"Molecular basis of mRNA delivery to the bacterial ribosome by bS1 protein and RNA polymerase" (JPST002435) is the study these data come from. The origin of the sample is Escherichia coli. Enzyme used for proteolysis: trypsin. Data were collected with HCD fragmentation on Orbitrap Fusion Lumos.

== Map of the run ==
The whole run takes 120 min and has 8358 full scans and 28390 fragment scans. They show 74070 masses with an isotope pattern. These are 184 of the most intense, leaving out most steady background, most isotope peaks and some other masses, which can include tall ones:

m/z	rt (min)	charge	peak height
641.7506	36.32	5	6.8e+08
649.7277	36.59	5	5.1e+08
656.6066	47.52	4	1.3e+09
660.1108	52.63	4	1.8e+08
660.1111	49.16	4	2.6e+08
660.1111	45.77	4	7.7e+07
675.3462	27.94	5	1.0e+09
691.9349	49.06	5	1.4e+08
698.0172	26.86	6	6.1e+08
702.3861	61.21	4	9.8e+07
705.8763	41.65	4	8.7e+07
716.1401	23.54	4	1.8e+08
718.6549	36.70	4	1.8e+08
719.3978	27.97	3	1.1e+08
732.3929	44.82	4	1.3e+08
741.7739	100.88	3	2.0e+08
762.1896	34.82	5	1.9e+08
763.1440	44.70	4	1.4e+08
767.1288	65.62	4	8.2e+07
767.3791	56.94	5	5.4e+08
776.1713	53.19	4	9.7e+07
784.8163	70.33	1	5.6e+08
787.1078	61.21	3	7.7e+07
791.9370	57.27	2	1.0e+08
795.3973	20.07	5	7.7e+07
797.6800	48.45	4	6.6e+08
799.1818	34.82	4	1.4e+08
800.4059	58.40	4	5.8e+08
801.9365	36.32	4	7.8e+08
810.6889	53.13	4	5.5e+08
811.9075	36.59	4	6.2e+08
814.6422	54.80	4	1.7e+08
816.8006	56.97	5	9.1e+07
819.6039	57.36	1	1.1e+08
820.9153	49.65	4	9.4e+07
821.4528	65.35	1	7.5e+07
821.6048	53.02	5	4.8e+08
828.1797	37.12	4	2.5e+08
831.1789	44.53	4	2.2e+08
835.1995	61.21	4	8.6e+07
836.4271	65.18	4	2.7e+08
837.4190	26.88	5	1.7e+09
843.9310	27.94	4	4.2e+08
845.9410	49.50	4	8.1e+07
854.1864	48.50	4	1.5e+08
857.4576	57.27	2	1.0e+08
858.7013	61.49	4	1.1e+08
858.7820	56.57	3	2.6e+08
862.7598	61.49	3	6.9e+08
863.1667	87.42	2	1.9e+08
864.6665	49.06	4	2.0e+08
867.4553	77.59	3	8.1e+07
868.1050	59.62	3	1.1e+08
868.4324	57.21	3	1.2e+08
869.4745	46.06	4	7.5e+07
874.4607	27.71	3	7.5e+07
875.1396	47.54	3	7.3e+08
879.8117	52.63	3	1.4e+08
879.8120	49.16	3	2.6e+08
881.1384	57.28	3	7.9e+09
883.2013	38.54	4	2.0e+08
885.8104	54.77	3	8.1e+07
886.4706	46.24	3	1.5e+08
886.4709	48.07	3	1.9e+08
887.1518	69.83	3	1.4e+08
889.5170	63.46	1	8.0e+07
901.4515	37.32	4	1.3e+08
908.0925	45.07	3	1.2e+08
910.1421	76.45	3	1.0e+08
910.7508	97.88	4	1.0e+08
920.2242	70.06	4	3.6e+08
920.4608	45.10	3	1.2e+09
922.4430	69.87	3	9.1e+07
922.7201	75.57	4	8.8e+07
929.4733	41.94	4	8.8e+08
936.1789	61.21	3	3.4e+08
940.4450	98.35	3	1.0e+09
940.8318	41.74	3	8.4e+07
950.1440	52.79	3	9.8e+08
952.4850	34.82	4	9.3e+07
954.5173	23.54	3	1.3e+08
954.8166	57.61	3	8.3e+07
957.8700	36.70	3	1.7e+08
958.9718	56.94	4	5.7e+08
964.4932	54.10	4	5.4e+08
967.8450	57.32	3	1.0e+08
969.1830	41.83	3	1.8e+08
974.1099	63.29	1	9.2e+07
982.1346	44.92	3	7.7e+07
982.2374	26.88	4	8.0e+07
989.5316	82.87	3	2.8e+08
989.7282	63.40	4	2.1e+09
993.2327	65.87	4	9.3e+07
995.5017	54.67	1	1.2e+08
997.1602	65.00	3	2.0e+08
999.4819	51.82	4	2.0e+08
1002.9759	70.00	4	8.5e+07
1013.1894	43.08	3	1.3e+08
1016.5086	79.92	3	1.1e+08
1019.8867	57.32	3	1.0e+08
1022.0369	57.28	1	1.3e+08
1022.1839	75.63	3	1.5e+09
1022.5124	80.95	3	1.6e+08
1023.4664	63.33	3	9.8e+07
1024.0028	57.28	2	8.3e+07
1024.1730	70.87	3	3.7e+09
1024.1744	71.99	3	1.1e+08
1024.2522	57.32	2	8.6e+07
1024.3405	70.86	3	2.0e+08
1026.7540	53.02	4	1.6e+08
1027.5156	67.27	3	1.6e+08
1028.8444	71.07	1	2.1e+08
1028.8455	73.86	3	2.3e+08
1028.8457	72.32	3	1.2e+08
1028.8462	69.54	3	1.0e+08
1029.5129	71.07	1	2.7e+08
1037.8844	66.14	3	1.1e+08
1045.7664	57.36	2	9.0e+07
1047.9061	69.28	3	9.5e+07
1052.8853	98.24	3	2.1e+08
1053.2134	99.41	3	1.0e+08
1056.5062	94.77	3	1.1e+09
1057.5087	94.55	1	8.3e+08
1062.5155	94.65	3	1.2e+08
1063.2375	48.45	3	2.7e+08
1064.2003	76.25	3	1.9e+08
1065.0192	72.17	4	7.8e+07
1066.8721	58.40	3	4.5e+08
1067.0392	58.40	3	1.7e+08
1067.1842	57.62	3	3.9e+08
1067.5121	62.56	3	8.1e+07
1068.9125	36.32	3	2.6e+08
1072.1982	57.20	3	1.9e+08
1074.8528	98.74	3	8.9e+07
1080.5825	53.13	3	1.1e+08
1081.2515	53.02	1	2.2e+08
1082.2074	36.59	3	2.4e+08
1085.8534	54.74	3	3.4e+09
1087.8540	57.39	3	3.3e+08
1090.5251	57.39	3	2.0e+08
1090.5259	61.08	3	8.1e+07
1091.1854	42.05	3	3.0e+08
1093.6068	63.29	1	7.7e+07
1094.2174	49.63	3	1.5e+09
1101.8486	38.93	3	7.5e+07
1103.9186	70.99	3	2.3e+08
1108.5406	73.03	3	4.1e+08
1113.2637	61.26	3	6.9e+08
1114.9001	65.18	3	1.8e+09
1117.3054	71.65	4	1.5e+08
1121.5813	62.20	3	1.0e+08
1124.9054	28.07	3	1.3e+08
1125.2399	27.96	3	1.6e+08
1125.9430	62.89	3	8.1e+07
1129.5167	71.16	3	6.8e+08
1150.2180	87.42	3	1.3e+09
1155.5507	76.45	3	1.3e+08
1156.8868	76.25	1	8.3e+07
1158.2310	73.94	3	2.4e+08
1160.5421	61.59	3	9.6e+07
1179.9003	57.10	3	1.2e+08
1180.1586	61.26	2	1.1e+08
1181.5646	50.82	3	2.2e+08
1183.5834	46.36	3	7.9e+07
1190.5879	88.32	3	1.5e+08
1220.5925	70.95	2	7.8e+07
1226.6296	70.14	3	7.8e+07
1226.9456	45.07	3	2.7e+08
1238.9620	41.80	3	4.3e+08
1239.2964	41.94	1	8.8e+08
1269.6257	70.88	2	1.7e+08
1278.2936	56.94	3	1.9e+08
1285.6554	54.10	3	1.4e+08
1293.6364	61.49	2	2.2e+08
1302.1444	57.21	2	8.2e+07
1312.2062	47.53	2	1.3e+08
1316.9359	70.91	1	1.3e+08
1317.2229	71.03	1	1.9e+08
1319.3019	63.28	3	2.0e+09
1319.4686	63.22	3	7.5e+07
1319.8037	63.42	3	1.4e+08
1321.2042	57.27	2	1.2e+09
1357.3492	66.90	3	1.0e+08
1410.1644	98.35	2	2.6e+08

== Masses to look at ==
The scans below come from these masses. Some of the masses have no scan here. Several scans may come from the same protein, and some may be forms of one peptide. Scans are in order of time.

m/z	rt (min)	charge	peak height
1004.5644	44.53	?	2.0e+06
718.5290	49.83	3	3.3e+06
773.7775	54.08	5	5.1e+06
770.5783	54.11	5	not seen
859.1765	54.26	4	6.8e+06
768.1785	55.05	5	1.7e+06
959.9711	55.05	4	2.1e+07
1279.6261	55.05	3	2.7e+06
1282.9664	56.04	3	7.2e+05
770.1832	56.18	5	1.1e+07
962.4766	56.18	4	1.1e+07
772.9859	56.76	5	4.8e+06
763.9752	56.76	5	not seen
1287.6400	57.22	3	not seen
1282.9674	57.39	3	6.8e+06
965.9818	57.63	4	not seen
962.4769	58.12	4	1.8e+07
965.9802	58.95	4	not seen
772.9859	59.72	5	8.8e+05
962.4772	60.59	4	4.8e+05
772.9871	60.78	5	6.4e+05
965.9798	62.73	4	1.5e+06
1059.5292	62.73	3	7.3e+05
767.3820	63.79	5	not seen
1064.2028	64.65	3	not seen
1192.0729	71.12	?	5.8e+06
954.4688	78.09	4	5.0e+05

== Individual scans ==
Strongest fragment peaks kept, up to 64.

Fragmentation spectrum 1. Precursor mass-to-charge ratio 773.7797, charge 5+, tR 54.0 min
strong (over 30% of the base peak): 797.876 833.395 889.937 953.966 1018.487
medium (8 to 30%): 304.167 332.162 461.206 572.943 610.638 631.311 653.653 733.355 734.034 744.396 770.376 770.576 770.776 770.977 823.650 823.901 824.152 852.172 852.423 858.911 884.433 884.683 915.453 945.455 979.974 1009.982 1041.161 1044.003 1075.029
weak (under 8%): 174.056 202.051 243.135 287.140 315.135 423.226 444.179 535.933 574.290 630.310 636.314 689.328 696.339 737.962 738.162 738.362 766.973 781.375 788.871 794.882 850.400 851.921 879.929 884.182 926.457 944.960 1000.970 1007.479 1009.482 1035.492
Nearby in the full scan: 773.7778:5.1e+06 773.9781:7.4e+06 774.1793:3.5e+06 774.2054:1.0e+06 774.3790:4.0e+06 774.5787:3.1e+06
What it could be:
1. W[Dioxidation]LELGLTDEEKQNQLEQLAEQYDELKHEFEK: 90%
Protein: DNA-directed RNA polymerase subunit beta (rpoB, P0A8V4)
Matched peaks: y(3) at 423.226, y(5) at 689.328, y(11)++ at 733.355, y(12)++ at 797.876, y(13)++ at 833.395, y(14)++ at 889.937, y(15)++ at 953.966, y(15)+++ at 636.314, y(16)++ at 1018.487, y(17)++ at 1075.029, y(24)+++ at 1007.479, y(25)+++ at 1041.161, b(2) at 332.162, b(3) at 461.206, b(4) at 574.290, b(5) at 631.311, b(6) at 744.396, b(13)++ at 794.882, b(14)++ at 858.911, b(15)++ at 915.453, b(16)++ at 979.974, b(17)++ at 1044.003, y(12)-H2O++ at 788.871, y(15)-H2O++ at 944.960, y(15)-NH3++ at 945.455, y(16)-H2O++ at 1009.482, y(16)-NH3++ at 1009.982, b(14)-NH3++ at 850.400, b(17)-NH3++ at 1035.492, a(2) at 304.167, prec-NH3^5 at 770.376, LE internal at 243.135, prec-NH3^5 isotope at 770.576, prec-NH3^5 2nd isotope at 770.776, prec-NH3^5 3rd isotope at 770.977

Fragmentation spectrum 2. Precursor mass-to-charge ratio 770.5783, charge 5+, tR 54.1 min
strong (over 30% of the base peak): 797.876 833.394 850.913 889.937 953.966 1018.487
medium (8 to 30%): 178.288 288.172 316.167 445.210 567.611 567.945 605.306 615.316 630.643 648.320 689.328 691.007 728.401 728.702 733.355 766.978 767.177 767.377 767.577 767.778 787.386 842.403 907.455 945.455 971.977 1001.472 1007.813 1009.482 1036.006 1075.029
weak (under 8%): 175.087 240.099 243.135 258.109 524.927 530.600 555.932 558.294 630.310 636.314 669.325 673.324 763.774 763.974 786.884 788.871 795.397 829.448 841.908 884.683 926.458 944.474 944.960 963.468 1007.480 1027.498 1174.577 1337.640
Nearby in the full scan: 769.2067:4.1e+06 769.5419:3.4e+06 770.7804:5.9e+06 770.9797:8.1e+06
Against scan 1, the neutral mass is about 16.01 Da lighter. Recurring here: scan 1's y(12)++, y(13)++, y(14)++, y(15)++, y(15)+++, y(16)++, y(17)++ and y(24)+++. Moved by the same mass, divided by the ion's charge: scan 1's b(3) to 445.210, b(4) to 558.294, b(5) to 615.316, b(6) to 728.401, b(13)++ to 786.884.
What it could be:
1. W[Oxidation]LELGLTDEEKQNQLEQLAEQYDELKHEFEK: 75%
Protein: DNA-directed RNA polymerase subunit beta (rpoB, P0A8V4), if the peptide is right
Matched peaks: y(5) at 689.328, y(9) at 1174.577, y(10) at 1337.640, y(10)++ at 669.325, y(11)++ at 733.355, y(12)++ at 797.876, y(13)++ at 833.394, y(13)+++ at 555.932, y(14)++ at 889.937, y(15)++ at 953.966, y(15)+++ at 636.314, y(16)++ at 1018.487, y(17)++ at 1075.029, y(24)+++ at 1007.480, b(2) at 316.167, b(3) at 445.210, b(4) at 558.294, b(5) at 615.316, b(6) at 728.401, b(7) at 829.448, b(8) at 944.474, b(13)++ at 786.884, b(14)++ at 850.913, b(15)++ at 907.455, b(16)++ at 971.977, b(17)++ at 1036.006, y(12)-H2O++ at 788.871, y(15)-H2O++ at 944.960, y(15)-NH3++ at 945.455, y(16)-H2O++ at 1009.482, b(8)-H2O at 926.458, b(14)-H2O++ at 841.908, b(14)-NH3++ at 842.403, b(16)-NH3++ at 963.468, b(17)-NH3++ at 1027.498, a(1) at 175.087, a(2) at 288.172, prec-H2O^5 at 766.978, prec-NH3^5 at 767.177, EQ-H2O internal at 240.099, LE internal at 243.135, EQ internal at 258.109, prec-NH3^5 isotope at 767.377, prec-NH3^5 2nd isotope at 767.577, prec-NH3^5 3rd isotope at 767.778, b(13)++ isotope at 787.386, y(24)+++ isotope at 1007.813

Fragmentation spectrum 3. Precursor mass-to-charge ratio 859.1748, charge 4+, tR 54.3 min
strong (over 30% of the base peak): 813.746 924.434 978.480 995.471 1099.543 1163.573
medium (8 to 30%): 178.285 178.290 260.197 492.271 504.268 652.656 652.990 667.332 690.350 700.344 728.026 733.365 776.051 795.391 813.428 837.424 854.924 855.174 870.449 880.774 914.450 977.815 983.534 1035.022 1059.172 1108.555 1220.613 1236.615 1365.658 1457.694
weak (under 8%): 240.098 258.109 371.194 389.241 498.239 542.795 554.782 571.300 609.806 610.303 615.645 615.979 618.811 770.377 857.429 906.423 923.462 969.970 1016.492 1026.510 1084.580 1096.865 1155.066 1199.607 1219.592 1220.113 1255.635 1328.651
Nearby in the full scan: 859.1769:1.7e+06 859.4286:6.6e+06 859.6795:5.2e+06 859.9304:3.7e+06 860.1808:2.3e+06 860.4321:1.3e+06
What it could be:
1. DRWLELGLTDEEKQNQLEQLAEQYDELK: 99%
Protein: DNA-directed RNA polymerase subunit beta (rpoB, P0A8V4)
Matched peaks: y(2) at 260.197, y(3) at 389.241, y(4) at 504.268, y(5) at 667.332, y(6) at 795.391, y(7) at 924.434, y(8) at 995.471, y(8)++ at 498.239, y(9) at 1108.555, y(9)++ at 554.782, y(10) at 1236.615, y(10)++ at 618.811, y(11) at 1365.658, b(4) at 571.300, b(5) at 700.344, b(6) at 813.428, b(7) at 870.449, b(8) at 983.534, b(8)++ at 492.271, b(9) at 1084.580, b(9)++ at 542.795, b(10) at 1199.607, b(11) at 1328.651, b(12) at 1457.694, b(14)++ at 857.429, b(15)++ at 914.450, b(16)++ at 978.480, b(16)+++ at 652.656, b(17)++ at 1035.022, b(17)+++ at 690.350, b(18)++ at 1099.543, b(18)+++ at 733.365, b(19)++ at 1163.573, b(19)+++ at 776.051, b(20)++ at 1220.113, b(20)+++ at 813.746, b(21)++ at 1255.635, b(21)+++ at 837.424, y(7)-H2O at 906.423, y(10)-NH3 at 1219.592, y(10)-H2O++ at 609.806, y(10)-NH3++ at 610.303, b(16)-NH3++ at 969.970, b(17)-NH3++ at 1026.510, b(19)-NH3++ at 1155.066, prec-NH3++++ at 854.924, EQ-H2O internal at 240.098, EQ internal at 258.109, QLE internal at 371.194, b(16)+++ isotope at 652.990, prec-NH3++++ isotope at 855.174, b(20)++ isotope at 1220.613

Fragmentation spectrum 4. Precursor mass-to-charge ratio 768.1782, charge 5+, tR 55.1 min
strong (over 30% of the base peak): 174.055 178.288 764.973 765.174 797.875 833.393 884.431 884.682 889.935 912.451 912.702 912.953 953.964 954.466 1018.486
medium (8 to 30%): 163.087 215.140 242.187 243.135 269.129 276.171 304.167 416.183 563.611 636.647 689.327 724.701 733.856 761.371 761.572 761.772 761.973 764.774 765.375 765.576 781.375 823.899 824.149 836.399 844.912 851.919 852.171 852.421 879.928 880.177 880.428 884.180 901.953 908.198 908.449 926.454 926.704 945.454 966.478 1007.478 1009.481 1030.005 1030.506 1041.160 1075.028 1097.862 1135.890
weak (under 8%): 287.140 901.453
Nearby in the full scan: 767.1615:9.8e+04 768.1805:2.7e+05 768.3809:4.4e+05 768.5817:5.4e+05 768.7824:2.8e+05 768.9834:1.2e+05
What it could be:
1. W[Trp->Kynurenin]LELGLTDEEKQNQLEQLAEQYDELKHEFEK: 40%
Protein: DNA-directed RNA polymerase subunit beta (rpoB, P0A8V4), if the peptide is right
Matched peaks: y(5) at 689.327, y(12)++ at 797.875, y(13)++ at 833.393, y(14)++ at 889.935, y(15)++ at 953.964, y(16)++ at 1018.486, y(17)++ at 1075.028, y(24)+++ at 1007.478, y(25)+++ at 1041.160, y(27)+++ at 1097.862, b(2) at 304.167, b(14)++ at 844.912, b(15)++ at 901.453, b(17)++ at 1030.005, y(15)-NH3++ at 945.454, y(16)-H2O++ at 1009.481, b(14)-NH3++ at 836.399, a(1) at 163.087, a(2) at 276.171, prec-NH3^5 at 764.774, prec-NH3^5 isotope at 764.973, prec-NH3^5 2nd isotope at 765.174, prec-NH3^5 3rd isotope at 765.375, b(15)++ isotope at 901.953, y(15)++ isotope at 954.466, b(17)++ isotope at 1030.506

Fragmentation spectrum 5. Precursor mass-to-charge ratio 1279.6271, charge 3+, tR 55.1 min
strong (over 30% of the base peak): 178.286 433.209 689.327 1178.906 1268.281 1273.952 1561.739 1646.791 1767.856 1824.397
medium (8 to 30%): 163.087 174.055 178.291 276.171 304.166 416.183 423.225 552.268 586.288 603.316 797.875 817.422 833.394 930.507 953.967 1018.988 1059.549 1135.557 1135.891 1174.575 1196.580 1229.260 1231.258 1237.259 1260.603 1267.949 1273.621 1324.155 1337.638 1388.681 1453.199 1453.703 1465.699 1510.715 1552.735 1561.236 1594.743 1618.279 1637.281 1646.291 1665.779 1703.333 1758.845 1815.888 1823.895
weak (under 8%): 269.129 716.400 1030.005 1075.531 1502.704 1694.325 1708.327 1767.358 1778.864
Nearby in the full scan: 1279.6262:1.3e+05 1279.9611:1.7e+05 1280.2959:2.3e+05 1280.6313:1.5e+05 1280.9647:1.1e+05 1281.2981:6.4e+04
Relative to scan 1, the neutral mass is about 28.00 Da lighter. Recurring here: scan 1's y(3), y(5), y(12)++, y(13)++ and y(15)++. Shifted by that mass, divided by the ion's charge: that scan's b(2) to 304.166, b(3) to 433.209, b(5) to 603.316, b(6) to 716.400, b(17)++ to 1030.005.
What it could be:
1. W[Trp->Kynurenin]LELGLTDEEKQNQLEQLAEQYDELKHEFEK: 90%
Protein: DNA-directed RNA polymerase subunit beta (rpoB, P0A8V4)
Matched peaks: y(3) at 423.225, y(4) at 552.268, y(5) at 689.327, y(6) at 817.422, y(7) at 930.507, y(8) at 1059.549, y(9) at 1174.575, y(10) at 1337.638, y(11) at 1465.699, y(12) at 1594.743, y(12)++ at 797.875, y(13) at 1665.779, y(13)++ at 833.394, y(14) at 1778.864, y(15)++ at 953.967, y(21)++ at 1324.155, y(22)++ at 1388.681, y(23)++ at 1453.199, y(25)++ at 1561.236, y(27)++ at 1646.291, y(28)+++ at 1135.557, y(29)++ at 1767.358, y(30)++ at 1823.895, b(2) at 304.166, b(3) at 433.209, b(5) at 603.316, b(6) at 716.400, b(17)++ at 1030.005, b(25)++ at 1510.715, y(25)-NH3++ at 1552.735, y(27)-H2O++ at 1637.281, y(28)-NH3++ at 1694.325, y(29)-NH3++ at 1758.845, a(1) at 163.087, a(2) at 276.171, prec-H2O+++ at 1273.621, prec-NH3+++ at 1273.952, y(28)+++ isotope at 1135.891, y(23)++ isotope at 1453.703, y(25)++ isotope at 1561.739, y(27)++ isotope at 1646.791, y(30)++ isotope at 1824.397

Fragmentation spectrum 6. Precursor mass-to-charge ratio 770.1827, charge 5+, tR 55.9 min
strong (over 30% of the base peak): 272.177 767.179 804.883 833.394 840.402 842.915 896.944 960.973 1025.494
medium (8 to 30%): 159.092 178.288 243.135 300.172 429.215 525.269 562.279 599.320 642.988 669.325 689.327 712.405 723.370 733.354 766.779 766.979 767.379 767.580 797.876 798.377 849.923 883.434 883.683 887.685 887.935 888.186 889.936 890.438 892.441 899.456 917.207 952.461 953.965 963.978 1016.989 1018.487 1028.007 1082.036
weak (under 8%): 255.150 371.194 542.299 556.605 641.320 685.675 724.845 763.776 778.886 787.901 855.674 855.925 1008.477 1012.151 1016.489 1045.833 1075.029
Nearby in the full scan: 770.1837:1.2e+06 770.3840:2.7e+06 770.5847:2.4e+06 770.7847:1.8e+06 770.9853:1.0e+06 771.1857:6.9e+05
What it could be:
1. WLELGLTDEEKQNQLEQLAE[Methyl]QYDELKHEFEK: 75%
2. WLELGLTDEEKQNQLE[Methyl]QLAEQYDELKHEFEK: 5%
Positional isomers that this scan does not fully resolve.
Protein: DNA-directed RNA polymerase subunit beta (rpoB, P0A8V4), if the peptide is right
Matched peaks (first sequence): y(5) at 689.327, y(10)++ at 669.325, y(11)++ at 733.354, y(12)++ at 804.883, y(13)++ at 840.402, y(14)++ at 896.944, y(15)++ at 960.973, y(16)++ at 1025.494, y(17)++ at 1082.036, y(24)+++ at 1012.151, y(25)+++ at 1045.833, b(2) at 300.172, b(3) at 429.215, b(4) at 542.299, b(5) at 599.320, b(6) at 712.405, b(13)++ at 778.886, b(14)++ at 842.915, b(15)++ at 899.456, b(16)++ at 963.978, b(17)++ at 1028.007, y(11)-NH3++ at 724.845, y(14)-H2O++ at 887.935, y(15)-NH3++ at 952.461, y(16)-H2O++ at 1016.489, y(16)-NH3++ at 1016.989, a(2) at 272.177, prec-NH3^5 at 766.779, LE internal at 243.135, QLE internal at 371.194, immonium W at 159.092, prec-NH3^5 isotope at 766.979, prec-NH3^5 2nd isotope at 767.179, prec-NH3^5 3rd isotope at 767.379

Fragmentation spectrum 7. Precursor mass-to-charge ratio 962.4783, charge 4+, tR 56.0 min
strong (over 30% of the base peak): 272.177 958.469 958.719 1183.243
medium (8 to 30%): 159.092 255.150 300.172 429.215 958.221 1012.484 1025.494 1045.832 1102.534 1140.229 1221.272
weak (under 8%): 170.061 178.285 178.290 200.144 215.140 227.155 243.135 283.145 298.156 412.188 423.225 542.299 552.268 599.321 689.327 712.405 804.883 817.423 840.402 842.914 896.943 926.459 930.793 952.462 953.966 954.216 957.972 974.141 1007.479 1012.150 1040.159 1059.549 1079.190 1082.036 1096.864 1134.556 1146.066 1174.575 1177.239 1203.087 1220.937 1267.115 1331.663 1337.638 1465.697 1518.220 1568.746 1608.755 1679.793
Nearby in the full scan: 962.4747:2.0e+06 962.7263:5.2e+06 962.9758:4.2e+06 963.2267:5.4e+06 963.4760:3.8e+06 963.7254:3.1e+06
Compared with scan 5, this peptide measures about 10.02 Da heavier. The peaks in common include that scan's y(3), y(4), y(5), y(6), y(8), y(9), y(10) and y(11).
What it could be:
1. WLELGLTDEEKQNQLEQLAE[Methyl]QYDELKHEFEK: 90%
Protein: DNA-directed RNA polymerase subunit beta (rpoB, P0A8V4)
Matched peaks: y(3) at 423.225, y(4) at 552.268, y(5) at 689.327, y(6) at 817.423, y(8) at 1059.549, y(9) at 1174.575, y(10) at 1337.638, y(11) at 1465.697, y(12) at 1608.755, y(12)++ at 804.883, y(13) at 1679.793, y(13)++ at 840.402, y(14)++ at 896.943, y(16)++ at 1025.494, y(17)++ at 1082.036, y(18)++ at 1146.066, y(19)++ at 1203.087, y(20)++ at 1267.115, y(22)+++ at 930.793, y(24)+++ at 1012.150, y(25)+++ at 1045.832, y(27)+++ at 1102.534, y(28)+++ at 1140.229, y(29)+++ at 1183.243, y(30)+++ at 1220.937, b(2) at 300.172, b(3) at 429.215, b(4) at 542.299, b(5) at 599.321, b(6) at 712.405, b(14)++ at 842.914, y(15)-NH3++ at 952.462, a(2) at 272.177, prec-H2O++++ at 957.972, prec-NH3++++ at 958.221, LT internal at 215.140, LE internal at 243.135, immonium W at 159.092, prec-NH3++++ isotope at 958.469, prec-NH3++++ 2nd isotope at 958.719, y(24)+++ isotope at 1012.484, y(30)+++ isotope at 1221.272

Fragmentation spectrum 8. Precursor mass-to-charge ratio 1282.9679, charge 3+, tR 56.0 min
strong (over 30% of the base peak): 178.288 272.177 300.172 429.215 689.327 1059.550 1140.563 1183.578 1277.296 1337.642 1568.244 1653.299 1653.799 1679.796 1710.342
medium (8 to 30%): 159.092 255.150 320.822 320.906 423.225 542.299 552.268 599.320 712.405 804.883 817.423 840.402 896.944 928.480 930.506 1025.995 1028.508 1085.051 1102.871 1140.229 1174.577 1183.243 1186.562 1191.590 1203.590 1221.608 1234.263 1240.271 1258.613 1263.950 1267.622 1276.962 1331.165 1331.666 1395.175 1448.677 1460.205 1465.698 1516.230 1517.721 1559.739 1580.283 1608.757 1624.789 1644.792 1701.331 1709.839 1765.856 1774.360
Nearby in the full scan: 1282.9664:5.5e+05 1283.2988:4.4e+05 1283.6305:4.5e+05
The same neutral mass as scan 7, at another charge and at about the same time. Shared peaks include that scan's y(11), y(12), y(12)++, y(13), y(13)++, y(14)++, y(28)+++ and y(29)+++.
What it could be:
1. WLELGLTDEEKQNQLEQLAE[Methyl]QYDELKHEFEK: 90%
Protein: DNA-directed RNA polymerase subunit beta (rpoB, P0A8V4)
Matched peaks: y(3) at 423.225, y(4) at 552.268, y(5) at 689.327, y(6) at 817.423, y(7) at 930.506, y(8) at 1059.550, y(9) at 1174.577, y(10) at 1337.642, y(11) at 1465.698, y(12) at 1608.757, y(12)++ at 804.883, y(13) at 1679.796, y(13)++ at 840.402, y(14)++ at 896.944, y(21)++ at 1331.165, y(23)++ at 1460.205, y(24)++ at 1517.721, y(25)++ at 1568.244, y(26)++ at 1624.789, y(27)++ at 1653.299, y(28)++ at 1709.839, y(28)+++ at 1140.229, y(29)++ at 1774.360, y(29)+++ at 1183.243, b(2) at 300.172, b(3) at 429.215, b(4) at 542.299, b(5) at 599.320, b(6) at 712.405, b(8) at 928.480, b(10) at 1186.562, b(20)++ at 1191.590, y(11)-NH3 at 1448.677, y(20)-NH3++ at 1258.613, y(25)-NH3++ at 1559.739, y(27)-NH3++ at 1644.792, y(28)-NH3++ at 1701.331, y(29)-NH3++ at 1765.856, a(2) at 272.177, prec-H2O+++ at 1276.962, prec-NH3+++ at 1277.296, immonium W at 159.092, y(28)+++ isotope at 1140.563, y(29)+++ isotope at 1183.578, y(21)++ isotope at 1331.666, y(27)++ isotope at 1653.799, y(28)++ isotope at 1710.342

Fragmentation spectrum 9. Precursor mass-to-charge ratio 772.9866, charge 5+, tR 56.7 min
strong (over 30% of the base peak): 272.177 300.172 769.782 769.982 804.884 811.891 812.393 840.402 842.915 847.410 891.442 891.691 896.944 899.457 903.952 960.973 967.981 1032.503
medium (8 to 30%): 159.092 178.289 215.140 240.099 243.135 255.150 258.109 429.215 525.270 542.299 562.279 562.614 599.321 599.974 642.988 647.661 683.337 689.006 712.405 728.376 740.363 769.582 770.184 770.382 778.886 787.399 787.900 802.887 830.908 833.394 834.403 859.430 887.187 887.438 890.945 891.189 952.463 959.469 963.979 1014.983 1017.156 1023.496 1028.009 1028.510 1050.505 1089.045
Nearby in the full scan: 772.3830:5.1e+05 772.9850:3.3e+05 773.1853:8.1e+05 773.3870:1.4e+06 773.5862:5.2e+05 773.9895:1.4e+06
What it could be: none found

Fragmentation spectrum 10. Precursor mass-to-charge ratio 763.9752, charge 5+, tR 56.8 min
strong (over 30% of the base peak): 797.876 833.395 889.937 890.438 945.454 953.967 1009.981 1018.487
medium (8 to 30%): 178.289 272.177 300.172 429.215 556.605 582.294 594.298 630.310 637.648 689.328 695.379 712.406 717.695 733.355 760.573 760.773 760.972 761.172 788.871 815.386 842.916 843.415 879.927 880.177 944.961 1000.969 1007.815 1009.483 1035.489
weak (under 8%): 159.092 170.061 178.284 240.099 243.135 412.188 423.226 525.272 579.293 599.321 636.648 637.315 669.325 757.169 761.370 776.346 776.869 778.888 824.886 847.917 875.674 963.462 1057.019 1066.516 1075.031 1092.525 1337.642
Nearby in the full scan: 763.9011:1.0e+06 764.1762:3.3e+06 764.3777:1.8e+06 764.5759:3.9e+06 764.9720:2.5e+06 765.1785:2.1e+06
What it could be: unidentified

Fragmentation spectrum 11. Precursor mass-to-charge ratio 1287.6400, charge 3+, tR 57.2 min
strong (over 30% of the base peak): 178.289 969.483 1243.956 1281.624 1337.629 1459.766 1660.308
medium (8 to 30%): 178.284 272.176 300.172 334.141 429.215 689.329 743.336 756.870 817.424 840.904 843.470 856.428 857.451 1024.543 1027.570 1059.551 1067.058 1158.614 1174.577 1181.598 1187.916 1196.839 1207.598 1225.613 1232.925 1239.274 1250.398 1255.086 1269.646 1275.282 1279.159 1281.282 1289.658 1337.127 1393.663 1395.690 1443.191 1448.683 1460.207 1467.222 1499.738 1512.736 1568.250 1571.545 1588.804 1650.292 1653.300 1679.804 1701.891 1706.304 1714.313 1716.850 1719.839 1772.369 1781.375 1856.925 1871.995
What it could be: not identified

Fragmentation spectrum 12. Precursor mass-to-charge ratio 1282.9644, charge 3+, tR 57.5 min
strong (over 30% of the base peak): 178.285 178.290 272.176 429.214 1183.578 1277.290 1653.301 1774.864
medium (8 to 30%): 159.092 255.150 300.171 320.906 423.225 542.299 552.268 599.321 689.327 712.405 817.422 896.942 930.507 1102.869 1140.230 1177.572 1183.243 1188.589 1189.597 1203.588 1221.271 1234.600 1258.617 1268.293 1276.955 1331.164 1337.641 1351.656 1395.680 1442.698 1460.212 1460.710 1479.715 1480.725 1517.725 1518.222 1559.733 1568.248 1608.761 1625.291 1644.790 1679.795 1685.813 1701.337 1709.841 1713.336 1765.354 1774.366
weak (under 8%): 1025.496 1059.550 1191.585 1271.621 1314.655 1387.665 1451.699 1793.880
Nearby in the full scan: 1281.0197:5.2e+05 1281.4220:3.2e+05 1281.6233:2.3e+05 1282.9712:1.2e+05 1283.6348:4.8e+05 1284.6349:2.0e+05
The same precursor as scan 8. A modification may sit on another residue here, which would move the fragments between the two sites. The peaks in common include scan 8's y(23)++, y(24)++, y(25)++, y(27)++, y(28)++, y(28)+++, y(29)++ and y(29)+++.
What it could be:
1. WLELGLTDEEKQNQLEQLAEQYD[Methyl]ELKHEFEK: 65%
2. WLELGLTDEEKQNQLEQLAEQYDE[Methyl]LKHEFEK: 20%
Positional isomers that this scan does not fully resolve.
Protein: DNA-directed RNA polymerase subunit beta (rpoB, P0A8V4)
Matched peaks (first sequence): y(3) at 423.225, y(4) at 552.268, y(5) at 689.327, y(6) at 817.422, y(7) at 930.507, y(8) at 1059.550, y(9) at 1188.589, y(10) at 1351.656, y(11) at 1479.715, y(12) at 1608.761, y(13) at 1679.795, y(14)++ at 896.942, y(16)++ at 1025.496, y(21)++ at 1331.164, y(22)++ at 1395.680, y(23)++ at 1460.212, y(24)++ at 1517.725, y(25)++ at 1568.248, y(27)++ at 1653.301, y(28)++ at 1709.841, y(28)+++ at 1140.230, y(29)++ at 1774.366, y(29)+++ at 1183.243, b(2) at 300.171, b(3) at 429.214, b(4) at 542.299, b(5) at 599.321, b(6) at 712.405, b(11) at 1314.655, y(14)-H2O at 1774.864, y(23)-NH3++ at 1451.699, y(25)-NH3++ at 1559.733, y(27)-NH3++ at 1644.790, y(28)-NH3++ at 1701.337, y(29)-H2O++ at 1765.354, a(2) at 272.176, prec-H2O+++ at 1276.955, prec-NH3+++ at 1277.290, immonium W at 159.092, y(29)+++ isotope at 1183.578, y(9) isotope at 1189.597, y(23)++ isotope at 1460.710, y(11) isotope at 1480.725, y(24)++ isotope at 1518.222

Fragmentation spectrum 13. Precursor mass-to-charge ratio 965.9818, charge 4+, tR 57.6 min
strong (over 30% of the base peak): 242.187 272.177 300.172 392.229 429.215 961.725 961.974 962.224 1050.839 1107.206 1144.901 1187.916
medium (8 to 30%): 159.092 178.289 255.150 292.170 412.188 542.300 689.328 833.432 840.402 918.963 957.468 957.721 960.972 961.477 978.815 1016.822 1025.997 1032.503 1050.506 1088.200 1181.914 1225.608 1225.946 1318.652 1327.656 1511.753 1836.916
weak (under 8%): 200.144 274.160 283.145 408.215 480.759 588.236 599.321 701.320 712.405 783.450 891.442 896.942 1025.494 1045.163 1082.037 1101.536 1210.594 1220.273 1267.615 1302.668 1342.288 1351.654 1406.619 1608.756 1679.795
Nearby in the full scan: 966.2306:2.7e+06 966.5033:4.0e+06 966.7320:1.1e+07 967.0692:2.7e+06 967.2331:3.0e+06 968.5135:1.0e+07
What it could be:
1. WLELGLTDE[Methyl]EKQNQLEQLAEQYDE[Methyl]LKHEFEK: 20%
2. WLELGLTDEE[Methyl]KQNQLEQLAEQYDE[Methyl]LKHEFEK: 20%
3. WLELGLTD[Methyl]EEKQNQLEQLAEQYDE[Methyl]LKHEFEK: 10%
4. WLELGLTDE[Methyl]EKQNQLEQLAEQYD[Methyl]ELKHEFEK: 5%
Positional isomers that this scan does not fully resolve.
Protein: DNA-directed RNA polymerase subunit beta (rpoB, P0A8V4), if the peptide is right
Matched peaks (first sequence): y(5) at 689.328, y(10) at 1351.654, y(12) at 1608.756, y(13) at 1679.795, y(13)++ at 840.402, y(14)++ at 896.942, y(15)++ at 960.972, y(16)++ at 1025.494, y(17)++ at 1082.037, y(24)+++ at 1016.822, y(25)+++ at 1050.506, y(26)+++ at 1088.200, y(27)+++ at 1107.206, y(28)+++ at 1144.901, y(29)+++ at 1187.916, y(30)+++ at 1225.608, b(2) at 300.172, b(3) at 429.215, b(4) at 542.300, b(5) at 599.321, b(6) at 712.405, b(16)-H2O++ at 961.974, a(2) at 272.177, prec-H2O++++ at 961.477, prec-NH3++++ at 961.725, LK internal at 242.187, immonium W at 159.092, y(16)++ isotope at 1025.997, y(25)+++ isotope at 1050.839, y(30)+++ isotope at 1225.946

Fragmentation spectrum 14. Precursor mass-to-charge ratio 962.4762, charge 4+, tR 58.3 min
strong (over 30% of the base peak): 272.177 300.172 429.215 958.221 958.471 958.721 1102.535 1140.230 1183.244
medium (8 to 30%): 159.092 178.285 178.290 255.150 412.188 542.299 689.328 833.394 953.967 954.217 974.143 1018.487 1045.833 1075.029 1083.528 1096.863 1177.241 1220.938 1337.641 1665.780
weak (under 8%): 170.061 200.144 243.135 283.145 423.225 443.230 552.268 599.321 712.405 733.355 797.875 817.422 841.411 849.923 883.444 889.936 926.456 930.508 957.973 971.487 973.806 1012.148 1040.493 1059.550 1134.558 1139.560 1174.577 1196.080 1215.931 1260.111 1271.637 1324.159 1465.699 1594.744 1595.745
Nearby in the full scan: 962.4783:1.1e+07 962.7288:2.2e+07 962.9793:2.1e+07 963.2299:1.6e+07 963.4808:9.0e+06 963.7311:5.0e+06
What it could be: unidentified

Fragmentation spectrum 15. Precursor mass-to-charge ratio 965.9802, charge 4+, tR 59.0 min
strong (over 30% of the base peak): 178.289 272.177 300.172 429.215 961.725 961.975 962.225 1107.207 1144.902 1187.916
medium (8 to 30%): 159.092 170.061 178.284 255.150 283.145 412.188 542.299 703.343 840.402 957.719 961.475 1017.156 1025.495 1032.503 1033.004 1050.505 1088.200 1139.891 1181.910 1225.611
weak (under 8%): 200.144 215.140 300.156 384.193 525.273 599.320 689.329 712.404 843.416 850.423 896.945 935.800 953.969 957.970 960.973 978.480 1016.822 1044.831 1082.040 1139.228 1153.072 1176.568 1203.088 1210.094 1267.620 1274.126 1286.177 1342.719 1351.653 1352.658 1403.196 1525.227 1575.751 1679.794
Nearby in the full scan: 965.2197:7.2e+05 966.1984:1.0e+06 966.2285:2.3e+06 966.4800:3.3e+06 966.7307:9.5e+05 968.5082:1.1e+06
What it could be:
1. WLELGLTDEEKQNQLE[Methyl]QLAEQYDELKHE[Methyl]FEK: 10%
2. WLELGLTDEEKQNQLE[Methyl]QLAEQYDELKHEFE[Methyl]K: 10%
3. WLELGLTDEEKQNQLE[Methyl]QLAEQYDE[Methyl]LKHEFEK: 10%
4. WLELGLTDE[Methyl]EKQNQLEQLAEQYDELKHE[Methyl]FEK: 5%
Positional isomers that this scan does not fully resolve.
Protein: DNA-directed RNA polymerase subunit beta (rpoB, P0A8V4), if the peptide is right
Matched peaks (first sequence): y(5) at 703.343, y(10) at 1351.653, y(13) at 1679.794, y(13)++ at 840.402, y(14)++ at 896.945, y(15)++ at 960.973, y(16)++ at 1032.503, y(18)++ at 1153.072, y(19)++ at 1210.094, y(20)++ at 1274.126, y(23)+++ at 978.480, y(24)+++ at 1016.822, y(25)+++ at 1050.505, y(26)+++ at 1088.200, y(27)+++ at 1107.207, y(28)+++ at 1144.902, y(29)+++ at 1187.916, y(30)+++ at 1225.611, b(2) at 300.172, b(3) at 429.215, b(4) at 542.299, b(5) at 599.320, b(6) at 712.404, b(16)-H2O++ at 961.975, a(2) at 272.177, prec-H2O++++ at 961.475, prec-NH3++++ at 961.725, LT internal at 215.140, ELG internal at 300.156, immonium W at 159.092, y(24)+++ isotope at 1017.156, y(16)++ isotope at 1033.004, y(10) isotope at 1352.658

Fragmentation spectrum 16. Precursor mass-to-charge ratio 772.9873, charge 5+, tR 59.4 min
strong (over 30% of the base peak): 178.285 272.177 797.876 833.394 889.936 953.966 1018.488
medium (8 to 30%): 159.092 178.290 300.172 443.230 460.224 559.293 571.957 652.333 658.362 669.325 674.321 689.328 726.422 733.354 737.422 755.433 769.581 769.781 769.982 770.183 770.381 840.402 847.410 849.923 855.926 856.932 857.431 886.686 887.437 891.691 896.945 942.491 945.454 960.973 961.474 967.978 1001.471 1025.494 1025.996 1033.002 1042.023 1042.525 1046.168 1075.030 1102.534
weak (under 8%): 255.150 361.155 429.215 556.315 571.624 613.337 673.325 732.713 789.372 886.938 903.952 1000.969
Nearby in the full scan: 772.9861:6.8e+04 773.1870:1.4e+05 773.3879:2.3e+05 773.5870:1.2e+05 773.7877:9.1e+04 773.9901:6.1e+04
What it could be:
1. WLE[Methyl]LGLTDE[Methyl]EKQNQLEQLAEQYDELKHEFEK: 35%
2. WLE[Methyl]LGLTDEE[Methyl]KQNQLEQLAEQYDELKHEFEK: 35%
3. WLE[Methyl]LGLTD[Methyl]EEKQNQLEQLAEQYDELKHEFEK: 5%
4. WLE[Methyl]LGLTDEEKQNQLE[Methyl]QLAEQYDELKHEFEK: 5%
Positional isomers that this scan does not fully resolve.
Protein: DNA-directed RNA polymerase subunit beta (rpoB, P0A8V4)
Matched peaks (first sequence): y(5) at 689.328, y(10)++ at 669.325, y(11)++ at 733.354, y(12)++ at 797.876, y(13)++ at 833.394, y(14)++ at 889.936, y(15)++ at 953.966, y(16)++ at 1018.488, y(17)++ at 1075.030, y(20)+++ at 840.402, y(27)+++ at 1102.534, b(2) at 300.172, b(3) at 443.230, b(4) at 556.315, b(5) at 613.337, b(6) at 726.422, b(8) at 942.491, b(14)++ at 856.932, b(17)++ at 1042.023, y(8)-NH3 at 1042.525, y(15)-NH3++ at 945.454, a(2) at 272.177, prec-NH3^5 at 769.581, immonium W at 159.092, prec-NH3^5 isotope at 769.781, prec-NH3^5 2nd isotope at 769.982, prec-NH3^5 3rd isotope at 770.183, b(14)++ isotope at 857.431

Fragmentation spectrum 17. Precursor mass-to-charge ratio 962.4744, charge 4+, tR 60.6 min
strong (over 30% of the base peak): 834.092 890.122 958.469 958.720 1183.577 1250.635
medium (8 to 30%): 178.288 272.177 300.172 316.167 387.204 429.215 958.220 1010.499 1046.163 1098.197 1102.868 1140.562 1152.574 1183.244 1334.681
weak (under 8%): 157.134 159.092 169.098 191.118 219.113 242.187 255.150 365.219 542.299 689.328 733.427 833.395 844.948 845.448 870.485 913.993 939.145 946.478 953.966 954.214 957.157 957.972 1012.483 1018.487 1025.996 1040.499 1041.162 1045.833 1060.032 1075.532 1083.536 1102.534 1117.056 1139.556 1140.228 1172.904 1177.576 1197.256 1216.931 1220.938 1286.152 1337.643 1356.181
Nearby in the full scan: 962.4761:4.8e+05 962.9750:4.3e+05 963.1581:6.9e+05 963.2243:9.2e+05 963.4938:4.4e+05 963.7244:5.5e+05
What it could be: no reliable match

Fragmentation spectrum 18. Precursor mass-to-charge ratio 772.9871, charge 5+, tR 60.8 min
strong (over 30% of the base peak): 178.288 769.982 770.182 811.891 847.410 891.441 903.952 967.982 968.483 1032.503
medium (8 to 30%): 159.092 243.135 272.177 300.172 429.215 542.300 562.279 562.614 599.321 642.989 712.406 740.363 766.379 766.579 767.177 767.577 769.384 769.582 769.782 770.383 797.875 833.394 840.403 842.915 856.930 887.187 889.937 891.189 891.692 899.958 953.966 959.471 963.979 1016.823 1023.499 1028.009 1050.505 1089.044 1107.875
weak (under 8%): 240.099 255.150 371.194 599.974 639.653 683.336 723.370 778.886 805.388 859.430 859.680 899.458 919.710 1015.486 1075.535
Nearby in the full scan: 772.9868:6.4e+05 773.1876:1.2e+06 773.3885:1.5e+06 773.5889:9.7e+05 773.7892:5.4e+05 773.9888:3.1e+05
What it could be: no confident match

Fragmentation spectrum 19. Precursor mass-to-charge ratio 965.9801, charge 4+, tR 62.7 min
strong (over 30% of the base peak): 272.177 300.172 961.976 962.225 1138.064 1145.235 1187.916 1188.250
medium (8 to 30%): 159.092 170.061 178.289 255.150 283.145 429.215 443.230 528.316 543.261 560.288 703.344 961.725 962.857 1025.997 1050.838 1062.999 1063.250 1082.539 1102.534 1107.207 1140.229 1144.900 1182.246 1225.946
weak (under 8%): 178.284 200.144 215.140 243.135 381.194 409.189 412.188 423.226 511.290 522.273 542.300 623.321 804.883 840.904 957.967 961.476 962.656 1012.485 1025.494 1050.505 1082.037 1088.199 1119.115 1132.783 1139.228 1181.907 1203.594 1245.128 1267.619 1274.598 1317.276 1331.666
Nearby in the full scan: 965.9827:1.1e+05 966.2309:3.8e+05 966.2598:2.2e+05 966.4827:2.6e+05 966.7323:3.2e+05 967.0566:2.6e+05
What it could be:
1. WLELGLTDE[Methyl]EKQNQLEQLAEQYDELKHE[Methyl]FEK: 15%
2. WLELGLTDEE[Methyl]KQNQLEQLAEQYDELKHE[Methyl]FEK: 15%
3. WLELGLTD[Methyl]EEKQNQLEQLAEQYDELKHE[Methyl]FEK: 5%
Positional isomers that this scan does not fully resolve.
Protein: DNA-directed RNA polymerase subunit beta (rpoB, P0A8V4), if the peptide is right
Matched peaks (first sequence): y(3) at 423.226, y(5) at 703.344, y(12)++ at 804.883, y(16)++ at 1025.494, y(17)++ at 1082.037, y(25)+++ at 1050.505, y(26)+++ at 1088.199, y(27)+++ at 1107.207, y(28)+++ at 1144.900, y(29)+++ at 1187.916, b(2) at 300.172, b(3) at 429.215, b(4) at 542.300, b(16)-H2O++ at 961.976, a(2) at 272.177, prec-H2O++++ at 961.476, prec-NH3++++ at 961.725, immonium W at 159.092, y(16)++ isotope at 1025.997, y(17)++ isotope at 1082.539, y(28)+++ isotope at 1145.235, y(29)+++ isotope at 1188.250

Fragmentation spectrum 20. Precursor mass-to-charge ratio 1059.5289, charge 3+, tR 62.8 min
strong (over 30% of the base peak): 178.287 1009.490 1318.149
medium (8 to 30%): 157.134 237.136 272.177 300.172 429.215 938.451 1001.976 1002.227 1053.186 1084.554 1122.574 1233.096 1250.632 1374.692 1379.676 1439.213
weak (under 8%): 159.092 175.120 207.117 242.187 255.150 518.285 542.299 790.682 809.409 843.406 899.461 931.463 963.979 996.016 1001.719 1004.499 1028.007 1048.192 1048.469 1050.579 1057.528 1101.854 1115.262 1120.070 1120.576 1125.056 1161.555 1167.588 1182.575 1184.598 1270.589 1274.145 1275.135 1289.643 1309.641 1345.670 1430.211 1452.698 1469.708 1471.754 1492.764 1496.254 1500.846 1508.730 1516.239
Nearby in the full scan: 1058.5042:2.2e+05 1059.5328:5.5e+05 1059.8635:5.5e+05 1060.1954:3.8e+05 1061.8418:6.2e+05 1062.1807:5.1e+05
What it could be: no peptide assigned

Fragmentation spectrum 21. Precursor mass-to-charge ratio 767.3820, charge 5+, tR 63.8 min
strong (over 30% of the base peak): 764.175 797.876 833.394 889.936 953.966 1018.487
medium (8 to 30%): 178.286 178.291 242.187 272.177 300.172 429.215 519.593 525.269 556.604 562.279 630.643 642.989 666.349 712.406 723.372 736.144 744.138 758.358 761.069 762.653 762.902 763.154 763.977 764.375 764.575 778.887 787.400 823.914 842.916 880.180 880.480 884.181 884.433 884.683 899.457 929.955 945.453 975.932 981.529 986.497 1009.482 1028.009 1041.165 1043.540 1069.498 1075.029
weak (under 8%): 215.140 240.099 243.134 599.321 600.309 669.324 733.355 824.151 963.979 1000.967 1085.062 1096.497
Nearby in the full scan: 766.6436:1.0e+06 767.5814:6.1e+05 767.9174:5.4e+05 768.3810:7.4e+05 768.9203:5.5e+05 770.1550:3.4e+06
Against scan 5, this peptide measures about 3.99 Da lighter. The peaks in common include scan 5's y(12)++, y(13)++ and y(15)++. Shifted by that mass, divided by the ion's charge: scan 5's b(2) to 300.172, b(3) to 429.215, b(5) to 599.321, b(6) to 712.406, b(17)++ to 1028.009.
What it could be:
1. WLELGLTDEEKQNQLEQLAEQYDELKHEFEK: 90%
Protein: DNA-directed RNA polymerase subunit beta (rpoB, P0A8V4)
Matched peaks: y(10)++ at 669.324, y(11)++ at 733.355, y(12)++ at 797.876, y(13)++ at 833.394, y(14)++ at 889.936, y(15)++ at 953.966, y(16)++ at 1018.487, y(17)++ at 1075.029, y(25)+++ at 1041.165, b(2) at 300.172, b(3) at 429.215, b(5) at 599.321, b(6) at 712.406, b(13)++ at 778.887, b(14)++ at 842.916, b(15)++ at 899.457, b(16)++ at 963.979, b(17)++ at 1028.009, y(15)-NH3++ at 945.453, y(16)-H2O++ at 1009.482, a(2) at 272.177, prec-NH3^5 at 763.977, LT internal at 215.140, LK internal at 242.187, LE internal at 243.134, prec-NH3^5 isotope at 764.175, prec-NH3^5 2nd isotope at 764.375, prec-NH3^5 3rd isotope at 764.575

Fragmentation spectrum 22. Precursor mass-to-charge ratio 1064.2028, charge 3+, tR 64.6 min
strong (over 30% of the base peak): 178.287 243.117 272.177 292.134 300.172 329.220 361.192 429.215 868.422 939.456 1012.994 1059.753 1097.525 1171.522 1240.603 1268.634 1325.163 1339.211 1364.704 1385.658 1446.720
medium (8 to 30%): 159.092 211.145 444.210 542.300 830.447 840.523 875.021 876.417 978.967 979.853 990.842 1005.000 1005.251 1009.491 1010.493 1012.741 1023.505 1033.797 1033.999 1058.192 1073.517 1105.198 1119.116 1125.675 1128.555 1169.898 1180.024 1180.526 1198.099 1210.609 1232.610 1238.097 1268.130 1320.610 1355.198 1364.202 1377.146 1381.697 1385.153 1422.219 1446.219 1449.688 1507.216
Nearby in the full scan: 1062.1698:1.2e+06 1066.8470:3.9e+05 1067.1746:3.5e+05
What it could be: unidentified

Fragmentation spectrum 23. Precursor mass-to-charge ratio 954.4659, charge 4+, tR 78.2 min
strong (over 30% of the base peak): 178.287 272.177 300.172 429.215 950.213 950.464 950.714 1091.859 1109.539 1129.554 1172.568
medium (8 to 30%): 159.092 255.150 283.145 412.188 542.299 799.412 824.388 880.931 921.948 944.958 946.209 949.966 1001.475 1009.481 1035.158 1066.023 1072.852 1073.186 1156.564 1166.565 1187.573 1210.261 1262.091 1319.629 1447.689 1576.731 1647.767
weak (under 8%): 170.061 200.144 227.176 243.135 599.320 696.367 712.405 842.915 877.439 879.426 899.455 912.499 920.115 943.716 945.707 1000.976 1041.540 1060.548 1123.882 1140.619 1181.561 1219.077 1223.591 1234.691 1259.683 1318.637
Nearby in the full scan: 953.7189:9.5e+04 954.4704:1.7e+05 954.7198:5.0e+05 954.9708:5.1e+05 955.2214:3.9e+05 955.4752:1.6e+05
What it could be:
1. WLELGLTDEEKQNQLEQLAEQYDELKHE[Dehydrated]FEK: 40%
2. WLELGLTDEEKQNQLEQLAEQYDELKHEFE[Dehydrated]K: 40%
Positional isomers that this scan does not fully resolve.
Protein: DNA-directed RNA polymerase subunit beta (rpoB, P0A8V4)
Matched peaks (first sequence): y(6) at 799.412, y(7) at 912.499, y(8) at 1041.540, y(9) at 1156.564, y(10) at 1319.629, y(11) at 1447.689, y(12) at 1576.731, y(13) at 1647.767, y(13)++ at 824.388, y(14)++ at 880.931, y(15)++ at 944.958, y(16)++ at 1009.481, y(17)++ at 1066.023, y(22)+++ at 920.115, y(24)+++ at 1001.475, y(25)+++ at 1035.158, y(26)+++ at 1072.852, y(27)+++ at 1091.859, y(28)+++ at 1129.554, y(29)+++ at 1172.568, y(30)+++ at 1210.261, b(2) at 300.172, b(3) at 429.215, b(4) at 542.299, b(5) at 599.320, b(6) at 712.405, b(14)++ at 842.915, b(15)++ at 899.455, b(30)+++ at 1223.591, y(16)-NH3++ at 1000.976, a(2) at 272.177, prec-H2O++++ at 949.966, prec-NH3++++ at 950.213, LE internal at 243.135, immonium W at 159.092, prec-NH3++++ isotope at 950.464, prec-NH3++++ 2nd isotope at 950.714, y(26)+++ isotope at 1073.186

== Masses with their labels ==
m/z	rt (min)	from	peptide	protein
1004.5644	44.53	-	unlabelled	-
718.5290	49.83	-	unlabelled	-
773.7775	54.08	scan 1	W[Dioxidation]LELGLTDEEKQNQLEQLAEQYDELKHEFEK	rpoB
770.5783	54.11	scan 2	W[Oxidation]LELGLTDEEKQNQLEQLAEQYDELKHEFEK (uncertain)	rpoB, if the peptide is right
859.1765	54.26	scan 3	DRWLELGLTDEEKQNQLEQLAEQYDELK	rpoB
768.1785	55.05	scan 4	W[Trp->Kynurenin]LELGLTDEEKQNQLEQLAEQYDELKHEFEK (only a guess)	rpoB, if the peptide is right
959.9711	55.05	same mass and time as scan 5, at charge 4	W[Trp->Kynurenin]LELGLTDEEKQNQLEQLAEQYDELKHEFEK	rpoB
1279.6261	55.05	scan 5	W[Trp->Kynurenin]LELGLTDEEKQNQLEQLAEQYDELKHEFEK	rpoB
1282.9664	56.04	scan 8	WLELGLTDEEKQNQLEQLAE[Methyl]QYDELKHEFEK	rpoB
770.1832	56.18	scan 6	WLELGLTDEEKQNQLEQLAE[Methyl]QYDELKHEFEK (uncertain)	rpoB, if the peptide is right
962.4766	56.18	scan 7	WLELGLTDEEKQNQLEQLAE[Methyl]QYDELKHEFEK	rpoB
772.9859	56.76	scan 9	unlabelled	-
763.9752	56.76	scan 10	unlabelled	-
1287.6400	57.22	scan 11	unlabelled	-
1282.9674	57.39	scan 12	WLELGLTDEEKQNQLEQLAEQYD[Methyl]ELKHEFEK (site uncertain)	rpoB
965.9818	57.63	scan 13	WLELGLTDE[Methyl]EKQNQLEQLAEQYDE[Methyl]LKHEFEK (only a guess)	rpoB, if the peptide is right
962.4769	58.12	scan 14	unlabelled	-
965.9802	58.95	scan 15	WLELGLTDEEKQNQLE[Methyl]QLAEQYDELKHE[Methyl]FEK (only a guess)	rpoB, if the peptide is right
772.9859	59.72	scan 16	WLE[Methyl]LGLTDE[Methyl]EKQNQLEQLAEQYDELKHEFEK (site uncertain)	rpoB
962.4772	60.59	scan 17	unlabelled	-
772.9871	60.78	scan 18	unlabelled	-
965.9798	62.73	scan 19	WLELGLTDE[Methyl]EKQNQLEQLAEQYDELKHE[Methyl]FEK (only a guess)	rpoB, if the peptide is right
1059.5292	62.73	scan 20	unlabelled	-
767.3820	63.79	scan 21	WLELGLTDEEKQNQLEQLAEQYDELKHEFEK	rpoB
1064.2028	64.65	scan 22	unlabelled	-
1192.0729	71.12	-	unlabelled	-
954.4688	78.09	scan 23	WLELGLTDEEKQNQLEQLAEQYDELKHE[Dehydrated]FEK (site uncertain)	rpoB

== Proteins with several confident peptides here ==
- Scans 1, 3, 5, 7, 8, 12, 16, 21 and 23: 2 peptides of DNA-directed RNA polymerase subunit beta (rpoB, P0A8V4). These scans cover residues 995-1027 of its 1342 residues. Scans 2, 4, 6, 13, 15 and 19 may belong here too.